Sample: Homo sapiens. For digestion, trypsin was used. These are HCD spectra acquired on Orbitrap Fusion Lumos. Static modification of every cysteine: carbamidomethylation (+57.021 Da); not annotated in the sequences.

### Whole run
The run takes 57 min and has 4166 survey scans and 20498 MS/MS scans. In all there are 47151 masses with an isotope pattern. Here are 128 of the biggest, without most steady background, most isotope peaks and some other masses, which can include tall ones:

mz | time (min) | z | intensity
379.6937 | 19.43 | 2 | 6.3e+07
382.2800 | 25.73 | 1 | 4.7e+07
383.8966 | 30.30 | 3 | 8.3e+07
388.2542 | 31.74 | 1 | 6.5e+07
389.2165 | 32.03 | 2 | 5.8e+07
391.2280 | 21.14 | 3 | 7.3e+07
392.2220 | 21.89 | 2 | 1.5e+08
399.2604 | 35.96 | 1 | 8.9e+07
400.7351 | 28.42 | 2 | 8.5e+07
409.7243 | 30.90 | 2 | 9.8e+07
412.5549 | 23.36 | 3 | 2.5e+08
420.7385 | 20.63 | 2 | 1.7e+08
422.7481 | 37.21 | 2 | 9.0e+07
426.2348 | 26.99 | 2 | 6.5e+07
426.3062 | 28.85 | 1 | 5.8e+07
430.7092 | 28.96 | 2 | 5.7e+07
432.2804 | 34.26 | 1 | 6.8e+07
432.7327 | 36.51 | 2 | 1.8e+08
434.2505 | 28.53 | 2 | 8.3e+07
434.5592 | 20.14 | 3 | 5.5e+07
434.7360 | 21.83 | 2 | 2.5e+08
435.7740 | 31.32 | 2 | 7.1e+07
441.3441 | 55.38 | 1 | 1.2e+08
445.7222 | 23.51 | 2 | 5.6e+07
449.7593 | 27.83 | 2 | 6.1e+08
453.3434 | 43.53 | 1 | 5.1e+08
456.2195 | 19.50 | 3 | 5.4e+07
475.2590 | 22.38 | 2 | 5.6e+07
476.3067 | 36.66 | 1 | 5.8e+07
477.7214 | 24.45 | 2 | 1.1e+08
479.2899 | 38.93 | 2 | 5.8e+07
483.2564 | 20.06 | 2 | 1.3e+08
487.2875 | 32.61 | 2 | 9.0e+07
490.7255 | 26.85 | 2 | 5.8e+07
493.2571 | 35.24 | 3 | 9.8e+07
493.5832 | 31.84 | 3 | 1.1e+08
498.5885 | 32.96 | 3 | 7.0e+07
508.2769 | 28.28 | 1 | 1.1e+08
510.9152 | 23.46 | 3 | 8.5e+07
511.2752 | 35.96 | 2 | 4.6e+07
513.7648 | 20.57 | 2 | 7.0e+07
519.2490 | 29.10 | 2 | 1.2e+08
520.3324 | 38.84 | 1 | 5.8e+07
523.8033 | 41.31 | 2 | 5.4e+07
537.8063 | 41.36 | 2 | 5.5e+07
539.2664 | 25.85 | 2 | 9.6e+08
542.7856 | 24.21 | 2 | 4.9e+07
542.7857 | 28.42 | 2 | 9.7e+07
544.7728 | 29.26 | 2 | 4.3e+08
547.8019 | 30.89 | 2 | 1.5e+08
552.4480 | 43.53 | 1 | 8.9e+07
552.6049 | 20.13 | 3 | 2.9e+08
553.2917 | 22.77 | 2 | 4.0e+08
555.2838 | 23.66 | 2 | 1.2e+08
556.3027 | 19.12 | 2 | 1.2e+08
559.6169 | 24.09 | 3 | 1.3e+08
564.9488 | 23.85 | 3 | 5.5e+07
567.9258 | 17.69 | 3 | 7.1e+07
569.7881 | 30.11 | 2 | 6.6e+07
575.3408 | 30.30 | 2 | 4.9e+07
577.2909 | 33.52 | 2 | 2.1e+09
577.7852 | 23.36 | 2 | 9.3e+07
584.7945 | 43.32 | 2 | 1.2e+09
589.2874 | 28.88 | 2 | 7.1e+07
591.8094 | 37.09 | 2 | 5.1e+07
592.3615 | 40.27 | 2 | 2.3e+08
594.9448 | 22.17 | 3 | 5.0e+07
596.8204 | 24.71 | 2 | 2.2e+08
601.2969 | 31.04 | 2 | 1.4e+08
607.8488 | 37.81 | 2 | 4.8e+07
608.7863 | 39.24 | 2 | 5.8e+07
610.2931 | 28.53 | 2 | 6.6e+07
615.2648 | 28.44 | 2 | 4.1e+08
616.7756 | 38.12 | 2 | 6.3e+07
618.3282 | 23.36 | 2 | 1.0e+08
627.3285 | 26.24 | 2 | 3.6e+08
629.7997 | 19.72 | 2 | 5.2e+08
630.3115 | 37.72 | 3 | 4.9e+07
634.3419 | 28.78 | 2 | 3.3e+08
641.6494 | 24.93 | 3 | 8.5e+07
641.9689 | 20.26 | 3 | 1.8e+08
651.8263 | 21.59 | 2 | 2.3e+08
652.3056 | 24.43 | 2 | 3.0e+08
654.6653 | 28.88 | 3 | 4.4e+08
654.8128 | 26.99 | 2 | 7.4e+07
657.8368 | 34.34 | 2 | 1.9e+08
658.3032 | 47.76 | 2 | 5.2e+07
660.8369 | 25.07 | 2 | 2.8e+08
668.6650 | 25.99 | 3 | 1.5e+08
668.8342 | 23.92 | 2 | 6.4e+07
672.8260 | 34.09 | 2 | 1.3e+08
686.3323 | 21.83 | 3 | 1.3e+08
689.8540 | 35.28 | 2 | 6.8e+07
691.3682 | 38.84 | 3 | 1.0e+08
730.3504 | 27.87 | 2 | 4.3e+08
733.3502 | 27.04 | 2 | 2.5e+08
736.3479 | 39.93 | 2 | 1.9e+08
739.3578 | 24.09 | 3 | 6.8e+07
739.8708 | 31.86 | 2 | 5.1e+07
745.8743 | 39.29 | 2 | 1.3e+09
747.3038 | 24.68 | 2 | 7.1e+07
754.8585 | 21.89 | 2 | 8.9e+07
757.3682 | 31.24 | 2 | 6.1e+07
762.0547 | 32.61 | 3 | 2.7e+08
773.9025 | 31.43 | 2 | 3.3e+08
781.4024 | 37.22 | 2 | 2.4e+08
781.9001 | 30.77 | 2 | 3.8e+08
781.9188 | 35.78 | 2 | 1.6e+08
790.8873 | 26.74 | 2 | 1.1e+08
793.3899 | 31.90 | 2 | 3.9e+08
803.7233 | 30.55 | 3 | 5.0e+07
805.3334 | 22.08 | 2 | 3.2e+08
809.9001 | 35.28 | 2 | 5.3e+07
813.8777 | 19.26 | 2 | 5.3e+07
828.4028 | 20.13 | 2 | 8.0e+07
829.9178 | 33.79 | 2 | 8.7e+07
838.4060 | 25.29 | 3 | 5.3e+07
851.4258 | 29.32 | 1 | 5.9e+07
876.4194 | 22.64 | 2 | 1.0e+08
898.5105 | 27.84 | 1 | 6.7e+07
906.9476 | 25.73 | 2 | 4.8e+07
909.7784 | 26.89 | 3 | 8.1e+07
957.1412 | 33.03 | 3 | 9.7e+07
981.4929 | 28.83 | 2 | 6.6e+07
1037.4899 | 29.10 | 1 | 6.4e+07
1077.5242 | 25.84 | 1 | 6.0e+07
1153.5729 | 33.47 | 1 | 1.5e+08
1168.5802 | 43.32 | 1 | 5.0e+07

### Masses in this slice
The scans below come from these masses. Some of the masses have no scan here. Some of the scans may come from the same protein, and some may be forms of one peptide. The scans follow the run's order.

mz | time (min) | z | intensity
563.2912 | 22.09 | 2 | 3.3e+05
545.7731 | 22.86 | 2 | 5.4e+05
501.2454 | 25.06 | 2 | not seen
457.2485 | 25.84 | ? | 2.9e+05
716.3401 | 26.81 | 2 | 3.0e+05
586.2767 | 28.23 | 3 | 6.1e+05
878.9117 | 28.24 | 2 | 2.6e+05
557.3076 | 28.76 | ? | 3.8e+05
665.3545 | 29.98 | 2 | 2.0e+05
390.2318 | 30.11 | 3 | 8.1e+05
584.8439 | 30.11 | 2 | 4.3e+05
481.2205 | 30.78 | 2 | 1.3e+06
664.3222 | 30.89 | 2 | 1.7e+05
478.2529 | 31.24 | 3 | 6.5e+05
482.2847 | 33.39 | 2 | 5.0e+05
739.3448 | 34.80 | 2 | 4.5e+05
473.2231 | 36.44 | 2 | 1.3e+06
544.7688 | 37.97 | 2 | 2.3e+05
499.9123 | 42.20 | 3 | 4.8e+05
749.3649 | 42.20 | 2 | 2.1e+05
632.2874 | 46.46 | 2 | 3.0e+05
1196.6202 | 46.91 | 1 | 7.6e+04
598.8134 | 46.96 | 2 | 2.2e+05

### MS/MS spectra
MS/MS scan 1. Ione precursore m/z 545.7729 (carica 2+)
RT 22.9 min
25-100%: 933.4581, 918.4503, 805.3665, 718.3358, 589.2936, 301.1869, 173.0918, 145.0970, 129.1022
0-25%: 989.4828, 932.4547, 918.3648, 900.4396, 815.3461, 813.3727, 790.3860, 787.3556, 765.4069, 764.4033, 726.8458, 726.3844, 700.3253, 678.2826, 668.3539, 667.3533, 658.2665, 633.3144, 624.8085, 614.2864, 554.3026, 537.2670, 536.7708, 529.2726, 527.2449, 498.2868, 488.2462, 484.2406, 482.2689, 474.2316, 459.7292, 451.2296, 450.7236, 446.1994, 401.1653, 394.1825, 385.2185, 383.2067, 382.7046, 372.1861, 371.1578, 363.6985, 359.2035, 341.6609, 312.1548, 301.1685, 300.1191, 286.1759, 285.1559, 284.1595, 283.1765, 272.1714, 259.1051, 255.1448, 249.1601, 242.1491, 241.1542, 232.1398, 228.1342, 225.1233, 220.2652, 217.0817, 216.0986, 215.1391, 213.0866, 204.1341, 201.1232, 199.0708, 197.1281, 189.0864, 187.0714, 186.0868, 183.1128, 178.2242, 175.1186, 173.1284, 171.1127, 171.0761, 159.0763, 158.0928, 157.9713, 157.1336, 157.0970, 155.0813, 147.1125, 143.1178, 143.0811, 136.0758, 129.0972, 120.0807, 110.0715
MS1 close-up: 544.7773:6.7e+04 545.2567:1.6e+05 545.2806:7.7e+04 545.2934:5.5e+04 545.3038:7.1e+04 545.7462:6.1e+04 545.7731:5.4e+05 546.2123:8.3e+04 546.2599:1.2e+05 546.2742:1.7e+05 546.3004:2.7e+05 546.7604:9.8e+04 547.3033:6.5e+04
Identified fragments: 175.1186 -> y1, 272.1714 -> y2, 359.2035 -> y3, 488.2462 -> y4, 589.2936 -> y5, 718.3358 -> y6, 805.3665 -> y7, 918.4503 -> y8, 459.7292 -> y8^2, 989.4828 -> y9, 173.0918 -> b2, 286.1759 -> b3, 158.0928 -> y1-NH3, 255.1448 -> y2-NH3, 700.3253 -> y6-H2O, 787.3556 -> y7-H2O, 394.1825 -> y7-H2O^2, 900.4396 -> y8-H2O, 450.7236 -> y8-H2O^2, 155.0813 -> b2-H2O, 484.2406 -> b5-H2O, 145.0970 -> a2, 536.7708 -> precursor-H2O^2, 173.1284 -> int LS-CO, 183.1128 -> int LS-H2O, 189.0864 -> int SE-CO, 199.0708 -> int SE-H2O, 201.1232 -> int LS, 217.0817 -> int SE, 451.2296 -> y8-H2O^2 13C
Top candidate: TALSETESPR
Estimated confidence: 99%

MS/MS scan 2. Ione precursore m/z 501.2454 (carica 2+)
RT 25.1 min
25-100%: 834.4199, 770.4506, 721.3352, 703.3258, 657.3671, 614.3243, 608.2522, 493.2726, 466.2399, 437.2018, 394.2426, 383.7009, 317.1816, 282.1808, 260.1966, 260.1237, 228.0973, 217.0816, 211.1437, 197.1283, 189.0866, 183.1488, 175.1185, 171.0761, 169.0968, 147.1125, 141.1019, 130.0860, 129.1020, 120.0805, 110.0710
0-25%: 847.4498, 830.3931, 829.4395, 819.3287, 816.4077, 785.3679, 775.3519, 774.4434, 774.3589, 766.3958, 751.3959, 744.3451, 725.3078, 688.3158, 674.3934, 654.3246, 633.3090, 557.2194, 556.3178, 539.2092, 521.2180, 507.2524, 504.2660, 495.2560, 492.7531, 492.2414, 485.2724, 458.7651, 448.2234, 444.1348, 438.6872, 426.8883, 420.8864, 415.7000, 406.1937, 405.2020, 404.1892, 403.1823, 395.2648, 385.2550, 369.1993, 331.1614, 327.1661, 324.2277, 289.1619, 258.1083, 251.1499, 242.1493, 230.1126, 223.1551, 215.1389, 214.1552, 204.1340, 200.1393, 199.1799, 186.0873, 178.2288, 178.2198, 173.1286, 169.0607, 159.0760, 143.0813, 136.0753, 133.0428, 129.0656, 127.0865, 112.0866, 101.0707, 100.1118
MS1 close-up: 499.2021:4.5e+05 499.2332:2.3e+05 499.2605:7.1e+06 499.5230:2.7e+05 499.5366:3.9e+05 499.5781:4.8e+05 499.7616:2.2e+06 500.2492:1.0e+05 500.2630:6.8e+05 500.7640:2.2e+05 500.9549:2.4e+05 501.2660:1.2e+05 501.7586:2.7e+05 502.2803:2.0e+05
Identified fragments: 175.1185 -> y1, 289.1619 -> y2, 404.1892 -> y3, 614.3243 -> y5, 774.3589 -> y6, 101.0707 -> a1, 200.1393 -> a2, 492.2414 -> precursor-H2O^2, 112.0866 -> imm R-NH3, 133.0428 -> imm C(cam)
Top candidate: QVCPLDNR
Estimated confidence: 65%

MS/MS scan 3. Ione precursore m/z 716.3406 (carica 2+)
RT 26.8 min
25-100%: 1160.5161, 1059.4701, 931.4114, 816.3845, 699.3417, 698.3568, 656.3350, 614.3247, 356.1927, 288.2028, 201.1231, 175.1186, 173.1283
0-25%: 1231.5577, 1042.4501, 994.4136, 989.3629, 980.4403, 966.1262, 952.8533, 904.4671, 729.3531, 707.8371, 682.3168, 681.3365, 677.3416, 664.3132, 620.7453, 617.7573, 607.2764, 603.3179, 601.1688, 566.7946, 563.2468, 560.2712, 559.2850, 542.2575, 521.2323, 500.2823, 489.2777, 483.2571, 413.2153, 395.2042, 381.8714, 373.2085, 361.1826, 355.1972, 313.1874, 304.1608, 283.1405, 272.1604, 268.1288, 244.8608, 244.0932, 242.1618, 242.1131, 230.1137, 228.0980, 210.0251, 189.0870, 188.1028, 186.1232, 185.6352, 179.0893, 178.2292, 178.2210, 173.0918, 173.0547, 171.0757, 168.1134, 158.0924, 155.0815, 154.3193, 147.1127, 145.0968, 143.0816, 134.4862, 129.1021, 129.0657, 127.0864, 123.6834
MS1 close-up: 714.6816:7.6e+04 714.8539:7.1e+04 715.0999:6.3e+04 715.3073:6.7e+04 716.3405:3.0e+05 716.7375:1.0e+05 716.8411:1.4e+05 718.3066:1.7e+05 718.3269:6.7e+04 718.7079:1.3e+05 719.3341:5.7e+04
Identified fragments: 175.1186 -> y1, 288.2028 -> y2, 500.2823 -> y4, 614.3247 -> y5, 729.3531 -> y6, 816.3845 -> y7, 931.4114 -> y8, 1059.4701 -> y9, 1160.5161 -> y10, 1231.5577 -> y11, 201.1231 -> b2, 272.1604 -> b3, 373.2085 -> b4, 158.0924 -> y1-NH3, 1042.4501 -> y9-NH3, 521.2323 -> y9-H2O^2, 607.2764 -> y11-H2O^2, 664.3132 -> y12-NH3^2, 355.1972 -> b4-H2O, 483.2571 -> b5-H2O, 173.1283 -> a2, 145.0968 -> int AT-CO, 155.0815 -> int AT-H2O, 173.0918 -> int AT, 230.1137 -> int TQ, 244.0932 -> int QD
Top candidate: SLATQDSDNPDLR
Estimated confidence: 99%

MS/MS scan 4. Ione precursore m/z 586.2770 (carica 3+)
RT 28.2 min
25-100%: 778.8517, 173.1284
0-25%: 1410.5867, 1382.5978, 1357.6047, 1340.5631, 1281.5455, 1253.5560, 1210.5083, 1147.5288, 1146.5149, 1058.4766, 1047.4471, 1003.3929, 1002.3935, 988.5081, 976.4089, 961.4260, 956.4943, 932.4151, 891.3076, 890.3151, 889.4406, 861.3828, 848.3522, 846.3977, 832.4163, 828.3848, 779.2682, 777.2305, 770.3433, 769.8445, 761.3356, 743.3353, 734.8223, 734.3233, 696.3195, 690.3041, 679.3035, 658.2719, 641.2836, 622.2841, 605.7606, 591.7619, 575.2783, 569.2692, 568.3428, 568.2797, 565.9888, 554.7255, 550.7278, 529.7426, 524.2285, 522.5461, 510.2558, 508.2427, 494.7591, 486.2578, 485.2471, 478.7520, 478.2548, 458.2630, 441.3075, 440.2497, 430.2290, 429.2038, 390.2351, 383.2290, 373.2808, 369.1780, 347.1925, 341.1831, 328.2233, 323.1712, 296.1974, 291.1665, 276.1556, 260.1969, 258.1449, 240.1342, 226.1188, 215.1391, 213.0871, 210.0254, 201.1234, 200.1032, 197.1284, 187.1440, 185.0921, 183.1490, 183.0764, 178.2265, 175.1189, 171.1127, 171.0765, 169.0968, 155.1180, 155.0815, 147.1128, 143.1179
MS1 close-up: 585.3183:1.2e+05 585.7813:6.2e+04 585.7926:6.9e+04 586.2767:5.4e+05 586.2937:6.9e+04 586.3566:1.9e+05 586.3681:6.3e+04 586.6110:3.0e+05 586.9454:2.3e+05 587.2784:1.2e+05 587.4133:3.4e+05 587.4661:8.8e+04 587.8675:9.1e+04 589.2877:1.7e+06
Identified fragments: 147.1128 -> y1, 276.1556 -> y2, 347.1925 -> y3, 510.2558 -> y4, 696.3195 -> y6, 622.2841 -> y10^2, 1357.6047 -> y11, 679.3035 -> y11^2, 743.3353 -> y12^2, 778.8517 -> y13^2, 828.3848 -> y14^2, 201.1234 -> b2, 258.1449 -> y2-H2O, 1340.5631 -> y11-NH3, 734.3233 -> y12-H2O^2, 734.8223 -> y12-NH3^2, 769.8445 -> y13-H2O^2, 770.3433 -> y13-NH3^2, 173.1284 -> a2, 143.1179 -> int VA-CO, 171.1127 -> int VA, 200.1032 -> int AQ
Top candidate: TVAQNERFDADYAEK
Estimated confidence: 99%

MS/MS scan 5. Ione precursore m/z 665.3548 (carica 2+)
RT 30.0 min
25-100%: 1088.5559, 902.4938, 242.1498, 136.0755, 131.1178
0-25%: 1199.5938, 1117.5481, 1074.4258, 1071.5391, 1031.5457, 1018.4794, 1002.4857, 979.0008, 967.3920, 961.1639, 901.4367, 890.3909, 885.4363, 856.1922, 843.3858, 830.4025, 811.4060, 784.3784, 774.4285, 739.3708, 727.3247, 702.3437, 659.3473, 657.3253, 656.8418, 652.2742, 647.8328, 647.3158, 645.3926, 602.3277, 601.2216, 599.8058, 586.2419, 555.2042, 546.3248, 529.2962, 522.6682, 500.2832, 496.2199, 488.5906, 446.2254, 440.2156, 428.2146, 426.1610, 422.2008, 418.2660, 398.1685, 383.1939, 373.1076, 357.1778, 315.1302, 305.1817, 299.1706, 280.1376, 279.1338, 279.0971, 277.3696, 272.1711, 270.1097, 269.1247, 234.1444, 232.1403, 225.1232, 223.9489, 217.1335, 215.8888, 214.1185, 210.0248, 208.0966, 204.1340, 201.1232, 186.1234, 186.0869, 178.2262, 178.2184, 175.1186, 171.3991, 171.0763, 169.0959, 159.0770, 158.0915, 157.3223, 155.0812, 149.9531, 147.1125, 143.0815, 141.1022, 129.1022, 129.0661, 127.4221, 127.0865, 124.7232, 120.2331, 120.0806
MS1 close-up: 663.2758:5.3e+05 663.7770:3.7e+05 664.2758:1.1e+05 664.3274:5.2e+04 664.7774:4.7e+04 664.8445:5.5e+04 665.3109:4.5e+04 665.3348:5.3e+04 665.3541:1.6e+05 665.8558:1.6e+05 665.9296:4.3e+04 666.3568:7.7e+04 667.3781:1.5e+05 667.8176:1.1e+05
Identified fragments: 147.1125 -> y1, 204.1340 -> y2, 305.1817 -> y3, 418.2660 -> y4, 546.3248 -> y5, 645.3926 -> y6, 774.4285 -> y7, 902.4938 -> y9, 1031.5457 -> y10, 1088.5559 -> y11, 242.1498 -> b2, 299.1706 -> b3, 428.2146 -> b4, 784.3784 -> b8, 129.1022 -> y1-H2O, 186.1234 -> y2-H2O, 529.2962 -> y5-NH3, 1071.5391 -> y11-NH3, 1199.5938 -> y12-NH3, 599.8058 -> y12-H2O^2, 225.1232 -> b2-NH3, 656.8418 -> precursor-NH3^2, 129.0661 -> int GA, 158.0915 -> int QG-CO, 159.0770 -> int TG, 186.0869 -> int QG, 315.1302 -> int QGE, 357.1778 -> int EVQ
Top candidate: LQGEGAEVQLTGK
Estimated confidence: 99%

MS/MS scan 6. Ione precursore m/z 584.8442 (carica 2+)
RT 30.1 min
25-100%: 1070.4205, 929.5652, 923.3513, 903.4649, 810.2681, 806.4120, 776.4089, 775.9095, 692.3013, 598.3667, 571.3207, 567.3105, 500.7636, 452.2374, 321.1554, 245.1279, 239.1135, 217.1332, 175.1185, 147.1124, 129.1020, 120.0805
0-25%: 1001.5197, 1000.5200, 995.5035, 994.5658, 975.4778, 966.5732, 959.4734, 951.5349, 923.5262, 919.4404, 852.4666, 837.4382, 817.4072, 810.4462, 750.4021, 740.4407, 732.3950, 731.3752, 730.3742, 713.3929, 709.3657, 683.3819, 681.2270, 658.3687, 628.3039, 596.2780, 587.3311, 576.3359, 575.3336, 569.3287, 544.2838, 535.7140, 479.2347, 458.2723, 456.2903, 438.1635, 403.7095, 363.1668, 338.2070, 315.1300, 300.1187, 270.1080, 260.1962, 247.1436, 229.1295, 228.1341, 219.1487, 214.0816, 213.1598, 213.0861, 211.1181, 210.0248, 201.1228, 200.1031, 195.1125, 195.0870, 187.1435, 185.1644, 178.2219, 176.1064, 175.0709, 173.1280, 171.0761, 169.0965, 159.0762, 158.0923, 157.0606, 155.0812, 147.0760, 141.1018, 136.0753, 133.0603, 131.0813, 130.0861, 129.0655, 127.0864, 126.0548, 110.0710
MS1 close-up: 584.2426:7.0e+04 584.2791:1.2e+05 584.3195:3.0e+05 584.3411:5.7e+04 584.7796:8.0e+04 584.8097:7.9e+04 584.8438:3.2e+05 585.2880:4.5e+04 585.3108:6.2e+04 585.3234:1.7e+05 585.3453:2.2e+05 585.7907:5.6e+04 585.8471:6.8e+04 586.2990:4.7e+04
Identified fragments: 175.1185 -> y1, 598.3667 -> y6, 713.3929 -> y7, 201.1228 -> b2, 456.2903 -> b4, 571.3207 -> b5, 810.4462 -> b8, 923.5262 -> b9, 994.5658 -> b10, 158.0923 -> y1-NH3, 229.1295 -> y2-NH3, 852.4666 -> y8-NH3, 951.5349 -> y9-NH3, 173.1280 -> a2, 966.5732 -> a10
Top candidate: SIVRDPAALAR
Estimated confidence: 99%

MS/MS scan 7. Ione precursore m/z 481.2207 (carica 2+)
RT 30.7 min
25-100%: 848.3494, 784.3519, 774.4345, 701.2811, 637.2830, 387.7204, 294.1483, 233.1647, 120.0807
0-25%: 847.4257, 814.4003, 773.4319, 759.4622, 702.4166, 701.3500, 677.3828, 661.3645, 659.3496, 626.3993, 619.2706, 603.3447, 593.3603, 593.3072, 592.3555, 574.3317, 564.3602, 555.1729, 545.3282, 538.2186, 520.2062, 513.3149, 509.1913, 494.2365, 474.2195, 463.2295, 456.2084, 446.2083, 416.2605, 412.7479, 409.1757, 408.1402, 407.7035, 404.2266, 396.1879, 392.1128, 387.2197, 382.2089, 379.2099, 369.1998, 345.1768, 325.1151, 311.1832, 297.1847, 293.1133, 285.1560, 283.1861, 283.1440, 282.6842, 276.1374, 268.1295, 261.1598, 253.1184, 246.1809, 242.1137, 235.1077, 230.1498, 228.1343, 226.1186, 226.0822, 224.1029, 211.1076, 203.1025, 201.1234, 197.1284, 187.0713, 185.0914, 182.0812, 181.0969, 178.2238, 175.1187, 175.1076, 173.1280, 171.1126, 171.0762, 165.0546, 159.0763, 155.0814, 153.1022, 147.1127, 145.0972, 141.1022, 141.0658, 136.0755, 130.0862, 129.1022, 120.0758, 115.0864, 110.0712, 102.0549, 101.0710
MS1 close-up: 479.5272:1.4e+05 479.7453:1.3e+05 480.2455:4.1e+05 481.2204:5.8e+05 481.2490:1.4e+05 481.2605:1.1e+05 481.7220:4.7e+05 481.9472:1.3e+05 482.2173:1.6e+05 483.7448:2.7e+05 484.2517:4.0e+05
Identified fragments: 147.1127 -> y1, 294.1483 -> y2, 409.1757 -> y3, 538.2186 -> y4, 701.2811 -> y5, 848.3494 -> y6, 261.1598 -> b2, 129.1022 -> y1-H2O, 130.0862 -> y1-NH3, 230.1498 -> y2-CH4SO, 276.1374 -> y2-H2O, 345.1768 -> y3-CH4SO, 474.2195 -> y4-CH4SO, 520.2062 -> y4-H2O, 637.2830 -> y5-CH4SO, 784.3519 -> y6-CH4SO, 233.1647 -> a2, 392.1128 -> int EDM[Oxidation], 408.1402 -> int YED, 555.1729 -> int YEDM[Oxidation], 102.0549 -> imm E, 120.0807 -> imm F, 136.0755 -> imm Y
Top candidate: LFYEDM[Oxidation]K
Estimated confidence: 99%

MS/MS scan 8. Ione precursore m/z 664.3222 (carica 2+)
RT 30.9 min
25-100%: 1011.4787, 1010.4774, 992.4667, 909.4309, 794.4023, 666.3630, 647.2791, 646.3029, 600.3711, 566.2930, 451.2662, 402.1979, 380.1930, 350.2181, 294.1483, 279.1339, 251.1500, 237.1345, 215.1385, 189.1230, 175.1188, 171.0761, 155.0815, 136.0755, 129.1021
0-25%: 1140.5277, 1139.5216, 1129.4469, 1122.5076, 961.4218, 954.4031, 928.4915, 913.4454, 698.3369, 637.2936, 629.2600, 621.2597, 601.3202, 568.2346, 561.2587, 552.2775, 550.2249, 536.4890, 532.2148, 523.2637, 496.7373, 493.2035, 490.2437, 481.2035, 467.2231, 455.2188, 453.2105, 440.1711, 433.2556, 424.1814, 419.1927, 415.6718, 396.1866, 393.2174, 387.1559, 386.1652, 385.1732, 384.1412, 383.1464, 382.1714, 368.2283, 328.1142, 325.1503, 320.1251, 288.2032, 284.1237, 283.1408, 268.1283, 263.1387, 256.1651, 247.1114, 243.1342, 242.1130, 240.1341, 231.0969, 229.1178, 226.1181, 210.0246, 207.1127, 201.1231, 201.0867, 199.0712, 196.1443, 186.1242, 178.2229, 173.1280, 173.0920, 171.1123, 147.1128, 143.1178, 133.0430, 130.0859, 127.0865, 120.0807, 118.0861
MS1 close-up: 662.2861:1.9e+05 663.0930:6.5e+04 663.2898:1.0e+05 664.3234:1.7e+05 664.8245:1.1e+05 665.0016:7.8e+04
Identified fragments: 118.0861 -> y1, 189.1230 -> y2, 251.1500 -> b2, 467.2231 -> b4, 566.2930 -> b5, 794.4023 -> b7, 909.4309 -> b8, 455.2188 -> b8^2, 1010.4774 -> b9, 1139.5216 -> b10, 171.1123 -> y2-H2O, 992.4667 -> b9-H2O, 496.7373 -> b9-H2O^2, 561.2587 -> b10-H2O^2, 1011.4787 -> b9 13C, 1140.5277 -> b10 13C
Top candidate: IHSEVVEDTEAV
Estimated confidence: 99%

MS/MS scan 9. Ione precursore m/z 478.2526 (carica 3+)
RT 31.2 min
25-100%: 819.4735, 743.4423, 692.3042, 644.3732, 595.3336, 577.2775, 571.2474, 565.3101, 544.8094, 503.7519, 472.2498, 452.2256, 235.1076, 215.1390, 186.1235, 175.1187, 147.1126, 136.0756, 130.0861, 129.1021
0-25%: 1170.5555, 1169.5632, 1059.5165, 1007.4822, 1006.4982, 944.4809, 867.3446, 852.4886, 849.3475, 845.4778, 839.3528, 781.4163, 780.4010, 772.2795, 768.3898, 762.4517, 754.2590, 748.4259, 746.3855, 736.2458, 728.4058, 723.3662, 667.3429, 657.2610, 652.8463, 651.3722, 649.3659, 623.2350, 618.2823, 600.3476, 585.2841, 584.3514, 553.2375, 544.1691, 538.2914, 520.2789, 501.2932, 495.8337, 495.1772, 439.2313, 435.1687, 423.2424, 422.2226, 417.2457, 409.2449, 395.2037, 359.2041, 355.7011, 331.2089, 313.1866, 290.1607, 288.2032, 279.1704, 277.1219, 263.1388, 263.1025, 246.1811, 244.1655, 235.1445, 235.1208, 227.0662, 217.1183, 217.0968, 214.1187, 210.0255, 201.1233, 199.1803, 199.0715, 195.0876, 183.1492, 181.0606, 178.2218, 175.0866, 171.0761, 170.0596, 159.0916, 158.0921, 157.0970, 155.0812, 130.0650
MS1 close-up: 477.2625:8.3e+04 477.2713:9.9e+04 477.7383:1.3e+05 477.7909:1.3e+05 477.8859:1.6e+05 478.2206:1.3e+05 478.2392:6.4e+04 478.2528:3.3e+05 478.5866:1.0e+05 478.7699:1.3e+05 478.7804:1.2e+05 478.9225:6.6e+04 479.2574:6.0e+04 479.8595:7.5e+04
Identified fragments: 147.1126 -> y1, 246.1811 -> y2, 409.2449 -> y3, 538.2914 -> y4, 651.3722 -> y5, 748.4259 -> y6, 845.4778 -> y7, 423.2424 -> y7^2, 501.2932 -> y8^2, 544.8094 -> y9^2, 595.3336 -> y10^2, 652.8463 -> y11^2, 129.1021 -> y1-H2O, 130.0861 -> y1-NH3, 520.2789 -> y4-H2O, 227.0662 -> b2-NH3, 571.2474 -> b5-NH3, 439.2313 -> b8-H2O^2, 1006.4982 -> b9-H2O, 1007.4822 -> b9-NH3, 503.7519 -> b9-H2O^2, 1169.5632 -> b10-H2O, 585.2841 -> b10-H2O^2, 472.2498 -> precursor-H2O^3, 136.0756 -> imm Y
Top candidate: QDTSRPPLEYVK
Estimated confidence: 99%

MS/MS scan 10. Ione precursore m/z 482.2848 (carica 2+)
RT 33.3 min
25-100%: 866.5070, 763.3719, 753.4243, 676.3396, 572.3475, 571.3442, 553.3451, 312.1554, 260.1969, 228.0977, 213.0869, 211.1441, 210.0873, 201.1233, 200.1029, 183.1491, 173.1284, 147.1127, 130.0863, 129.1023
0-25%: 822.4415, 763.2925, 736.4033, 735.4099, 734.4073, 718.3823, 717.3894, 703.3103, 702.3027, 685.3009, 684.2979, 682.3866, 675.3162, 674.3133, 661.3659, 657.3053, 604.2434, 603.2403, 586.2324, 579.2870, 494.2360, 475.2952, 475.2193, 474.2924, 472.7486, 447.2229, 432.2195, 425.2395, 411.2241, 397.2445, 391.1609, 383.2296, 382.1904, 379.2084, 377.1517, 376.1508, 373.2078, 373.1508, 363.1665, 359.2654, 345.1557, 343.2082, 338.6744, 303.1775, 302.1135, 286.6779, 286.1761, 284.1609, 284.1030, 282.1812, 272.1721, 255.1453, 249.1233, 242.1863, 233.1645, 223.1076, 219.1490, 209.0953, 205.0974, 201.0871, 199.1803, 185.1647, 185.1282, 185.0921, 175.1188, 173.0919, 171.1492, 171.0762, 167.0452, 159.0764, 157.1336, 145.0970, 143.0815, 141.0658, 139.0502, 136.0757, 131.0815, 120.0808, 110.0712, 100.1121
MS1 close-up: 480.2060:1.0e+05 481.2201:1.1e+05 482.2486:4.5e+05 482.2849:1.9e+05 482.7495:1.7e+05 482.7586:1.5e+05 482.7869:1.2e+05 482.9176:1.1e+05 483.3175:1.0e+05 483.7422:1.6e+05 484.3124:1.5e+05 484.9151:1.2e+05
Identified fragments: 175.1188 -> y1, 272.1721 -> y2, 343.2082 -> y3, 553.3451 -> y5, 682.3866 -> y6, 753.4243 -> y7, 866.5070 -> y8, 211.1441 -> b2, 282.1812 -> b3, 411.2241 -> b4, 255.1453 -> y2-NH3, 735.4099 -> y7-H2O, 736.4033 -> y7-NH3, 183.1491 -> a2, 383.2296 -> a4
Top candidate: PLAEPLAPR
Estimated confidence: 99%

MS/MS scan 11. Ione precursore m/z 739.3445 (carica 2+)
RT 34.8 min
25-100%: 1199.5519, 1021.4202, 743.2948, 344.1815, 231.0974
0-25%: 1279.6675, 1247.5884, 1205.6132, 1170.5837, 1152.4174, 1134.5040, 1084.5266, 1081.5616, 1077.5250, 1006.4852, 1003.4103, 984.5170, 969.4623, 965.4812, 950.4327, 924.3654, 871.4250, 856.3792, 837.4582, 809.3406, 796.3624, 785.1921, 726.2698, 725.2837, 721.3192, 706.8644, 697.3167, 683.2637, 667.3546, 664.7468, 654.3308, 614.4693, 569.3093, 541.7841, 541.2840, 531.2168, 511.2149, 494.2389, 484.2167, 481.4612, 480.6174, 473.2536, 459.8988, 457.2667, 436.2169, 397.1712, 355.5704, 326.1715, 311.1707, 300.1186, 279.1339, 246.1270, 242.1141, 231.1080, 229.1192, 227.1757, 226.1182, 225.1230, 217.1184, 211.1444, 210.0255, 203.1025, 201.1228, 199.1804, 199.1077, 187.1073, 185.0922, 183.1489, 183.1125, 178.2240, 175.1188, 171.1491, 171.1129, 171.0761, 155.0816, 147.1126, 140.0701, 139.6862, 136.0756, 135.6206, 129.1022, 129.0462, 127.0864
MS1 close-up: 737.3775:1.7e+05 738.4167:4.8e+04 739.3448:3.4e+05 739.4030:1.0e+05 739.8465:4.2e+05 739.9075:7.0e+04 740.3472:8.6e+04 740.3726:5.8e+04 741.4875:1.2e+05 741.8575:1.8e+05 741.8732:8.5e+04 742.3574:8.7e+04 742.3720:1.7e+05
Identified fragments: 279.1339 -> y2, 809.3406 -> y7, 924.3654 -> y8, 1021.4202 -> y9, 511.2149 -> y9^2, 1134.5040 -> y10, 1247.5884 -> y11, 231.0974 -> b2, 344.1815 -> b3, 457.2667 -> b4, 1084.5266 -> b10, 1199.5519 -> b11, 1003.4103 -> y9-H2O, 326.1715 -> b3-H2O, 203.1025 -> a2, 183.1489 -> int IP-CO, 199.1804 -> int II-CO, 211.1444 -> int IP, 227.1757 -> int II, 300.1186 -> int SDP, 484.2167 -> int PDRD, 136.0756 -> imm Y
Top candidate: TEIIPDRDGSDPY
Estimated confidence: 99%

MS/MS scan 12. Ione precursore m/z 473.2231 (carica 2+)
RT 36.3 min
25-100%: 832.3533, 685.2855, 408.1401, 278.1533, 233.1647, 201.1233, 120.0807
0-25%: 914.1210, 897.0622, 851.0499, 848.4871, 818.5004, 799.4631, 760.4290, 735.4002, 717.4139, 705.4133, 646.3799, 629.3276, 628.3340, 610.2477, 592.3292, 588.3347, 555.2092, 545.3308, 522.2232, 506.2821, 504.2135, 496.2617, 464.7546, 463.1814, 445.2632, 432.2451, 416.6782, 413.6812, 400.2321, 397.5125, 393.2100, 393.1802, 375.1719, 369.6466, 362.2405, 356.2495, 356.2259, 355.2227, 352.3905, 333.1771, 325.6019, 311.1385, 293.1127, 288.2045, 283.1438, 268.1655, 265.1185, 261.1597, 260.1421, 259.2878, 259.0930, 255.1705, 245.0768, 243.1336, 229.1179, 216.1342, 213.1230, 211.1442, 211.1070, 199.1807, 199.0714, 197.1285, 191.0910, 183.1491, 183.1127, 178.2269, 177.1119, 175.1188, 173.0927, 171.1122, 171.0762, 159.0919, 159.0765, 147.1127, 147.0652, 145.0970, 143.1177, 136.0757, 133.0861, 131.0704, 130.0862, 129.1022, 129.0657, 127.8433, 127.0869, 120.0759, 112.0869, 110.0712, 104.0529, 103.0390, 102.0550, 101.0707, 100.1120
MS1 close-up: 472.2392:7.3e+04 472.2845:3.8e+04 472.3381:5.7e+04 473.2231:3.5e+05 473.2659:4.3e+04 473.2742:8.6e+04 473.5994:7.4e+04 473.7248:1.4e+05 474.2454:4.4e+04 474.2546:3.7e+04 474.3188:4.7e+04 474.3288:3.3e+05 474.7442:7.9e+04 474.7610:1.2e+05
Against scan 7, the neutral mass is about 16.00 Da lighter. Recurring here: scan 7's b2 and y1. Moved by the same mass: that scan's y2 to 278.1533, y3 to 393.1802, y4 to 522.2232, y5 to 685.2855, y6 to 832.3533.
Identified fragments: 147.1127 -> y1, 278.1533 -> y2, 393.1802 -> y3, 522.2232 -> y4, 685.2855 -> y5, 832.3533 -> y6, 416.6782 -> y6^2, 261.1597 -> b2, 129.1022 -> y1-H2O, 130.0862 -> y1-NH3, 260.1421 -> y2-H2O, 375.1719 -> y3-H2O, 504.2135 -> y4-H2O, 233.1647 -> a2, 245.0768 -> int ED, 265.1185 -> int YE-CO, 283.1438 -> int FY-CO, 293.1127 -> int YE, 311.1385 -> int FY, 408.1401 -> int YED, 555.2092 -> int FYED, 102.0550 -> imm E, 104.0529 -> imm M, 120.0807 -> imm F, 136.0757 -> imm Y
Top candidate: LFYEDMK
Estimated confidence: 99%

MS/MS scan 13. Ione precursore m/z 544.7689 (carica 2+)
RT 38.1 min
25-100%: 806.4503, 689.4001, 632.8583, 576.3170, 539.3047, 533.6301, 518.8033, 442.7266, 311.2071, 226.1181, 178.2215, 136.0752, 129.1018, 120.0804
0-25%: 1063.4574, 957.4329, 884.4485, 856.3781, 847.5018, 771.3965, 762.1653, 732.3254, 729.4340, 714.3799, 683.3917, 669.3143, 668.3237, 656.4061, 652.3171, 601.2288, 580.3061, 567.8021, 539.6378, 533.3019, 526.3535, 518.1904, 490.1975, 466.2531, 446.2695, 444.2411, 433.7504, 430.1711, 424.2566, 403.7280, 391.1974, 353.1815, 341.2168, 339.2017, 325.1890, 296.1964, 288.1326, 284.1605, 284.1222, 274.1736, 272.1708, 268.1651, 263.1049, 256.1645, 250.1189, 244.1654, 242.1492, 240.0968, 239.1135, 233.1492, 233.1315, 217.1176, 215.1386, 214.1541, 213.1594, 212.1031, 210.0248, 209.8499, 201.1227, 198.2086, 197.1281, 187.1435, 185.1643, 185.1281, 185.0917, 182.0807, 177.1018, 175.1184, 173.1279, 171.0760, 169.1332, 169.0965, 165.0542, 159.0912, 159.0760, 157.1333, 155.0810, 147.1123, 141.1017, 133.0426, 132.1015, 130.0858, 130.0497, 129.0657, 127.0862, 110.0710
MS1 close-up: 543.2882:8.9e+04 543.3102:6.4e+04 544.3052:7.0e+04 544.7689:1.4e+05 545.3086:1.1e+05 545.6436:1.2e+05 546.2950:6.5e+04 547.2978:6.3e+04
Identified fragments: 132.1015 -> y1, 233.1492 -> y2, 169.0965 -> b2, 226.1181 -> b3, 339.2017 -> b4, 580.3061 -> b7, 856.3781 -> b9, 957.4329 -> b10, 215.1386 -> y2-H2O, 732.3254 -> y7-H2O, 141.1017 -> a2, 311.2071 -> a4
Top candidate: APGIPSGM[Oxidation]ETL
Estimated confidence: 75%

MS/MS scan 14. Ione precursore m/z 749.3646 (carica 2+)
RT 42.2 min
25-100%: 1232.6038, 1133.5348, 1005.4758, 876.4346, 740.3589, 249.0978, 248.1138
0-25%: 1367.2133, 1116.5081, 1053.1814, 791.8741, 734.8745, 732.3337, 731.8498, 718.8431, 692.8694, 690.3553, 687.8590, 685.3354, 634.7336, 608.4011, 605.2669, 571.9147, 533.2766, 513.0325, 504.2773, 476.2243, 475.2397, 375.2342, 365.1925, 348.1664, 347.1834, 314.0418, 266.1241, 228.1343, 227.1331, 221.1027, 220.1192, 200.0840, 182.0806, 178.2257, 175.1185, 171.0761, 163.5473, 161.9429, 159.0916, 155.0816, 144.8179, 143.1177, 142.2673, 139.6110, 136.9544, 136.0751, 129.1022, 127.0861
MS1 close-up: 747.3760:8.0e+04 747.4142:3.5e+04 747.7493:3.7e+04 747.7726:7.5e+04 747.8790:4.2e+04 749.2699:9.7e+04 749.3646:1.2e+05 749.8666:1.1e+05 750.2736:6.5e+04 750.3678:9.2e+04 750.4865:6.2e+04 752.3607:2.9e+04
Identified fragments: 175.1185 -> y1, 375.2342 -> y3, 504.2773 -> y4, 690.3553 -> y5, 876.4346 -> y6, 1005.4758 -> y7, 1133.5348 -> y8, 1232.6038 -> y9, 685.3354 -> y10^2, 266.1241 -> b2, 365.1925 -> b3, 1116.5081 -> y8-NH3, 248.1138 -> b2-H2O, 249.0978 -> b2-NH3, 347.1834 -> b3-H2O, 348.1664 -> b3-NH3, 475.2397 -> b4-H2O, 476.2243 -> b4-NH3, 605.2669 -> b5-NH3, 740.3589 -> precursor-H2O^2, 228.1343 -> int VQ, 159.0916 -> imm W
Top candidate: QHVQEWWELSR
Estimated confidence: 99%

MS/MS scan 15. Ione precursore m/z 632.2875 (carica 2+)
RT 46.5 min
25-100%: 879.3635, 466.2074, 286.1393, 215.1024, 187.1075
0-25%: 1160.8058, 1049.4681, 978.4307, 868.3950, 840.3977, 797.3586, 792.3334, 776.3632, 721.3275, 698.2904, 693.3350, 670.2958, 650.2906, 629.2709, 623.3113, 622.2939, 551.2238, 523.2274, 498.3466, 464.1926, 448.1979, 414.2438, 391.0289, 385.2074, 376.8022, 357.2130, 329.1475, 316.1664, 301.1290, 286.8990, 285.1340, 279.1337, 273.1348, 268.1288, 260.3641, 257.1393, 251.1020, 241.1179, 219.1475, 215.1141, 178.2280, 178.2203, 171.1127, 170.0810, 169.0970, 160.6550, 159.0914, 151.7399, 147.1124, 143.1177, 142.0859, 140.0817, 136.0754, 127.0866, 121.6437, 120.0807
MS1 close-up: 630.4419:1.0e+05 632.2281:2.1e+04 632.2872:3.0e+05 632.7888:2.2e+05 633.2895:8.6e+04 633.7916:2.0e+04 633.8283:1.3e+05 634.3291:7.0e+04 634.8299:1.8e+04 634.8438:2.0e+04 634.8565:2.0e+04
Identified fragments: 329.1475 -> y2, 466.2074 -> y3, 629.2709 -> y4, 792.3334 -> y5, 879.3635 -> y6, 978.4307 -> y7, 1049.4681 -> y8, 215.1024 -> b2, 286.1393 -> b3, 385.2074 -> b4, 448.1979 -> y3-H2O, 268.1288 -> b3-H2O, 187.1075 -> a2, 357.2130 -> a4, 143.1177 -> int VA-CO, 171.1127 -> int VA, 251.1020 -> int SY, 257.1393 -> int HF-CO, 273.1348 -> int YH-CO, 285.1340 -> int HF, 301.1290 -> int YH, 464.1926 -> int YYH, 551.2238 -> int SYYH, 120.0807 -> imm F, 136.0754 -> imm Y
Top candidate: DVAVSYYHFY
Estimated confidence: 99%

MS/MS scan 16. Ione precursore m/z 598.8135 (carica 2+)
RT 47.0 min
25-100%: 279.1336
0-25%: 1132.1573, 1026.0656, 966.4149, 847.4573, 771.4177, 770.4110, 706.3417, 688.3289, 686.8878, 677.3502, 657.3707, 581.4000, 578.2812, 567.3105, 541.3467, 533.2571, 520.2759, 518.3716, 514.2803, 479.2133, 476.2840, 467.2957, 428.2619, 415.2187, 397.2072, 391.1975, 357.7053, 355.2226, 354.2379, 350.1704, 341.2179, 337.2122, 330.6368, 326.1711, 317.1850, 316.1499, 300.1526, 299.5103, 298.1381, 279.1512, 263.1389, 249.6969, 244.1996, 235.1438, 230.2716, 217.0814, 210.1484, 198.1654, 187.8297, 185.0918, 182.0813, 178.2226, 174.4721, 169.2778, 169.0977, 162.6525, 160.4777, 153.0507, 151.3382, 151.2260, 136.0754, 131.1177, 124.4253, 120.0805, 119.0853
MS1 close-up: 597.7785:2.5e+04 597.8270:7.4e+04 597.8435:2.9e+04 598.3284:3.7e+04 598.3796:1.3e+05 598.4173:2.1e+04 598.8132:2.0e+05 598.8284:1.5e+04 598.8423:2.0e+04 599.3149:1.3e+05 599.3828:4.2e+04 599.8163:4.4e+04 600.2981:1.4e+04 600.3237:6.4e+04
Identified fragments: 182.0813 -> y1, 279.1336 -> y2, 520.2759 -> y5, 263.1389 -> b2, 350.1704 -> b3, 479.2133 -> b4, 578.2812 -> b5, 677.3502 -> b6, 847.4573 -> b8, 235.1438 -> a2, 169.0977 -> int AP, 217.0814 -> int SE, 298.1381 -> int VSE-H2O, 316.1499 -> int VSE, 341.2179 -> int VIGA, 415.2187 -> int VSEV, 136.0754 -> imm Y
Top candidate: YVSEVVIGAPY
Estimated confidence: 99%

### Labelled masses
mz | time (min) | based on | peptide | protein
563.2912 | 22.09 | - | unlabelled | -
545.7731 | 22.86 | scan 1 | TALSETESPR | SULT2A1
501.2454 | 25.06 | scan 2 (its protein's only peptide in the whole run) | QVCPLDNR (uncertain) | RBX1, if the peptide is right (rests on one peptide)
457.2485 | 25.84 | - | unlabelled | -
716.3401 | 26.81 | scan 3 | SLATQDSDNPDLR | AP2B1 (or a close relative)
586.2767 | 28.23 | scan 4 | TVAQNERFDADYAEK | SULT1A1 (or a close relative)
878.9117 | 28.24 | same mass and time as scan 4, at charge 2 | TVAQNERFDADYAEK | SULT1A1 (or a close relative)
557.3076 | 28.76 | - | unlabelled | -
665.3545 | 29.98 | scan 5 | LQGEGAEVQLTGK | SDSL
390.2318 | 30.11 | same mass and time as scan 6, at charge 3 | SIVRDPAALAR | GAL3ST4
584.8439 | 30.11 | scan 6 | SIVRDPAALAR | GAL3ST4
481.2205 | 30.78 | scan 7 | LFYEDM[Oxidation]K | SULT1A1 (or a close relative)
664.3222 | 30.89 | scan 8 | IHSEVVEDTEAV | SDSL
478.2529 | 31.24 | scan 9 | QDTSRPPLEYVK | SULT1A1 (or a close relative)
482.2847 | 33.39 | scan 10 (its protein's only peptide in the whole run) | PLAEPLAPR | LFNG (rests on one peptide)
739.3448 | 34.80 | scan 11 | TEIIPDRDGSDPY | PCYT2
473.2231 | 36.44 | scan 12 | LFYEDMK | SULT1A1 (or a close relative)
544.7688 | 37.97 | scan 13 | APGIPSGM[Oxidation]ETL (uncertain) | SULT1A1, if the peptide is right
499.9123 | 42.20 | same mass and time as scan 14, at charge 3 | QHVQEWWELSR | SULT1A1 (or a close relative)
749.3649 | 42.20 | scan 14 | QHVQEWWELSR | SULT1A1 (or a close relative)
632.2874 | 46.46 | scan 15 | DVAVSYYHFY | SULT1A1 (or a close relative)
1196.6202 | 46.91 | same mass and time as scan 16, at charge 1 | YVSEVVIGAPY | PCYT2
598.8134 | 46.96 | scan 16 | YVSEVVIGAPY | PCYT2

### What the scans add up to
- Scans 4, 7, 9, 12, 14 and 15: 5 peptides of Sulfotransferase 1A1 (SULT1A1, P50225). These scans cover residues 5-16, 134-143, 174-184, 191-197 and 269-283 of its 295 residues. Each could also come from a close relative. Scan 13 may belong here too.
- Scans 5 and 8: 2 peptides of Serine dehydratase-like (SDSL, Q96GA7). These scans cover residues 106-118 and 247-258 of its 329 residues.
- Scans 11 and 16: 2 peptides of Ethanolamine-phosphate cytidylyltransferase (PCYT2, Q99447). These scans cover residues 280-290 and 310-322 of its 389 residues.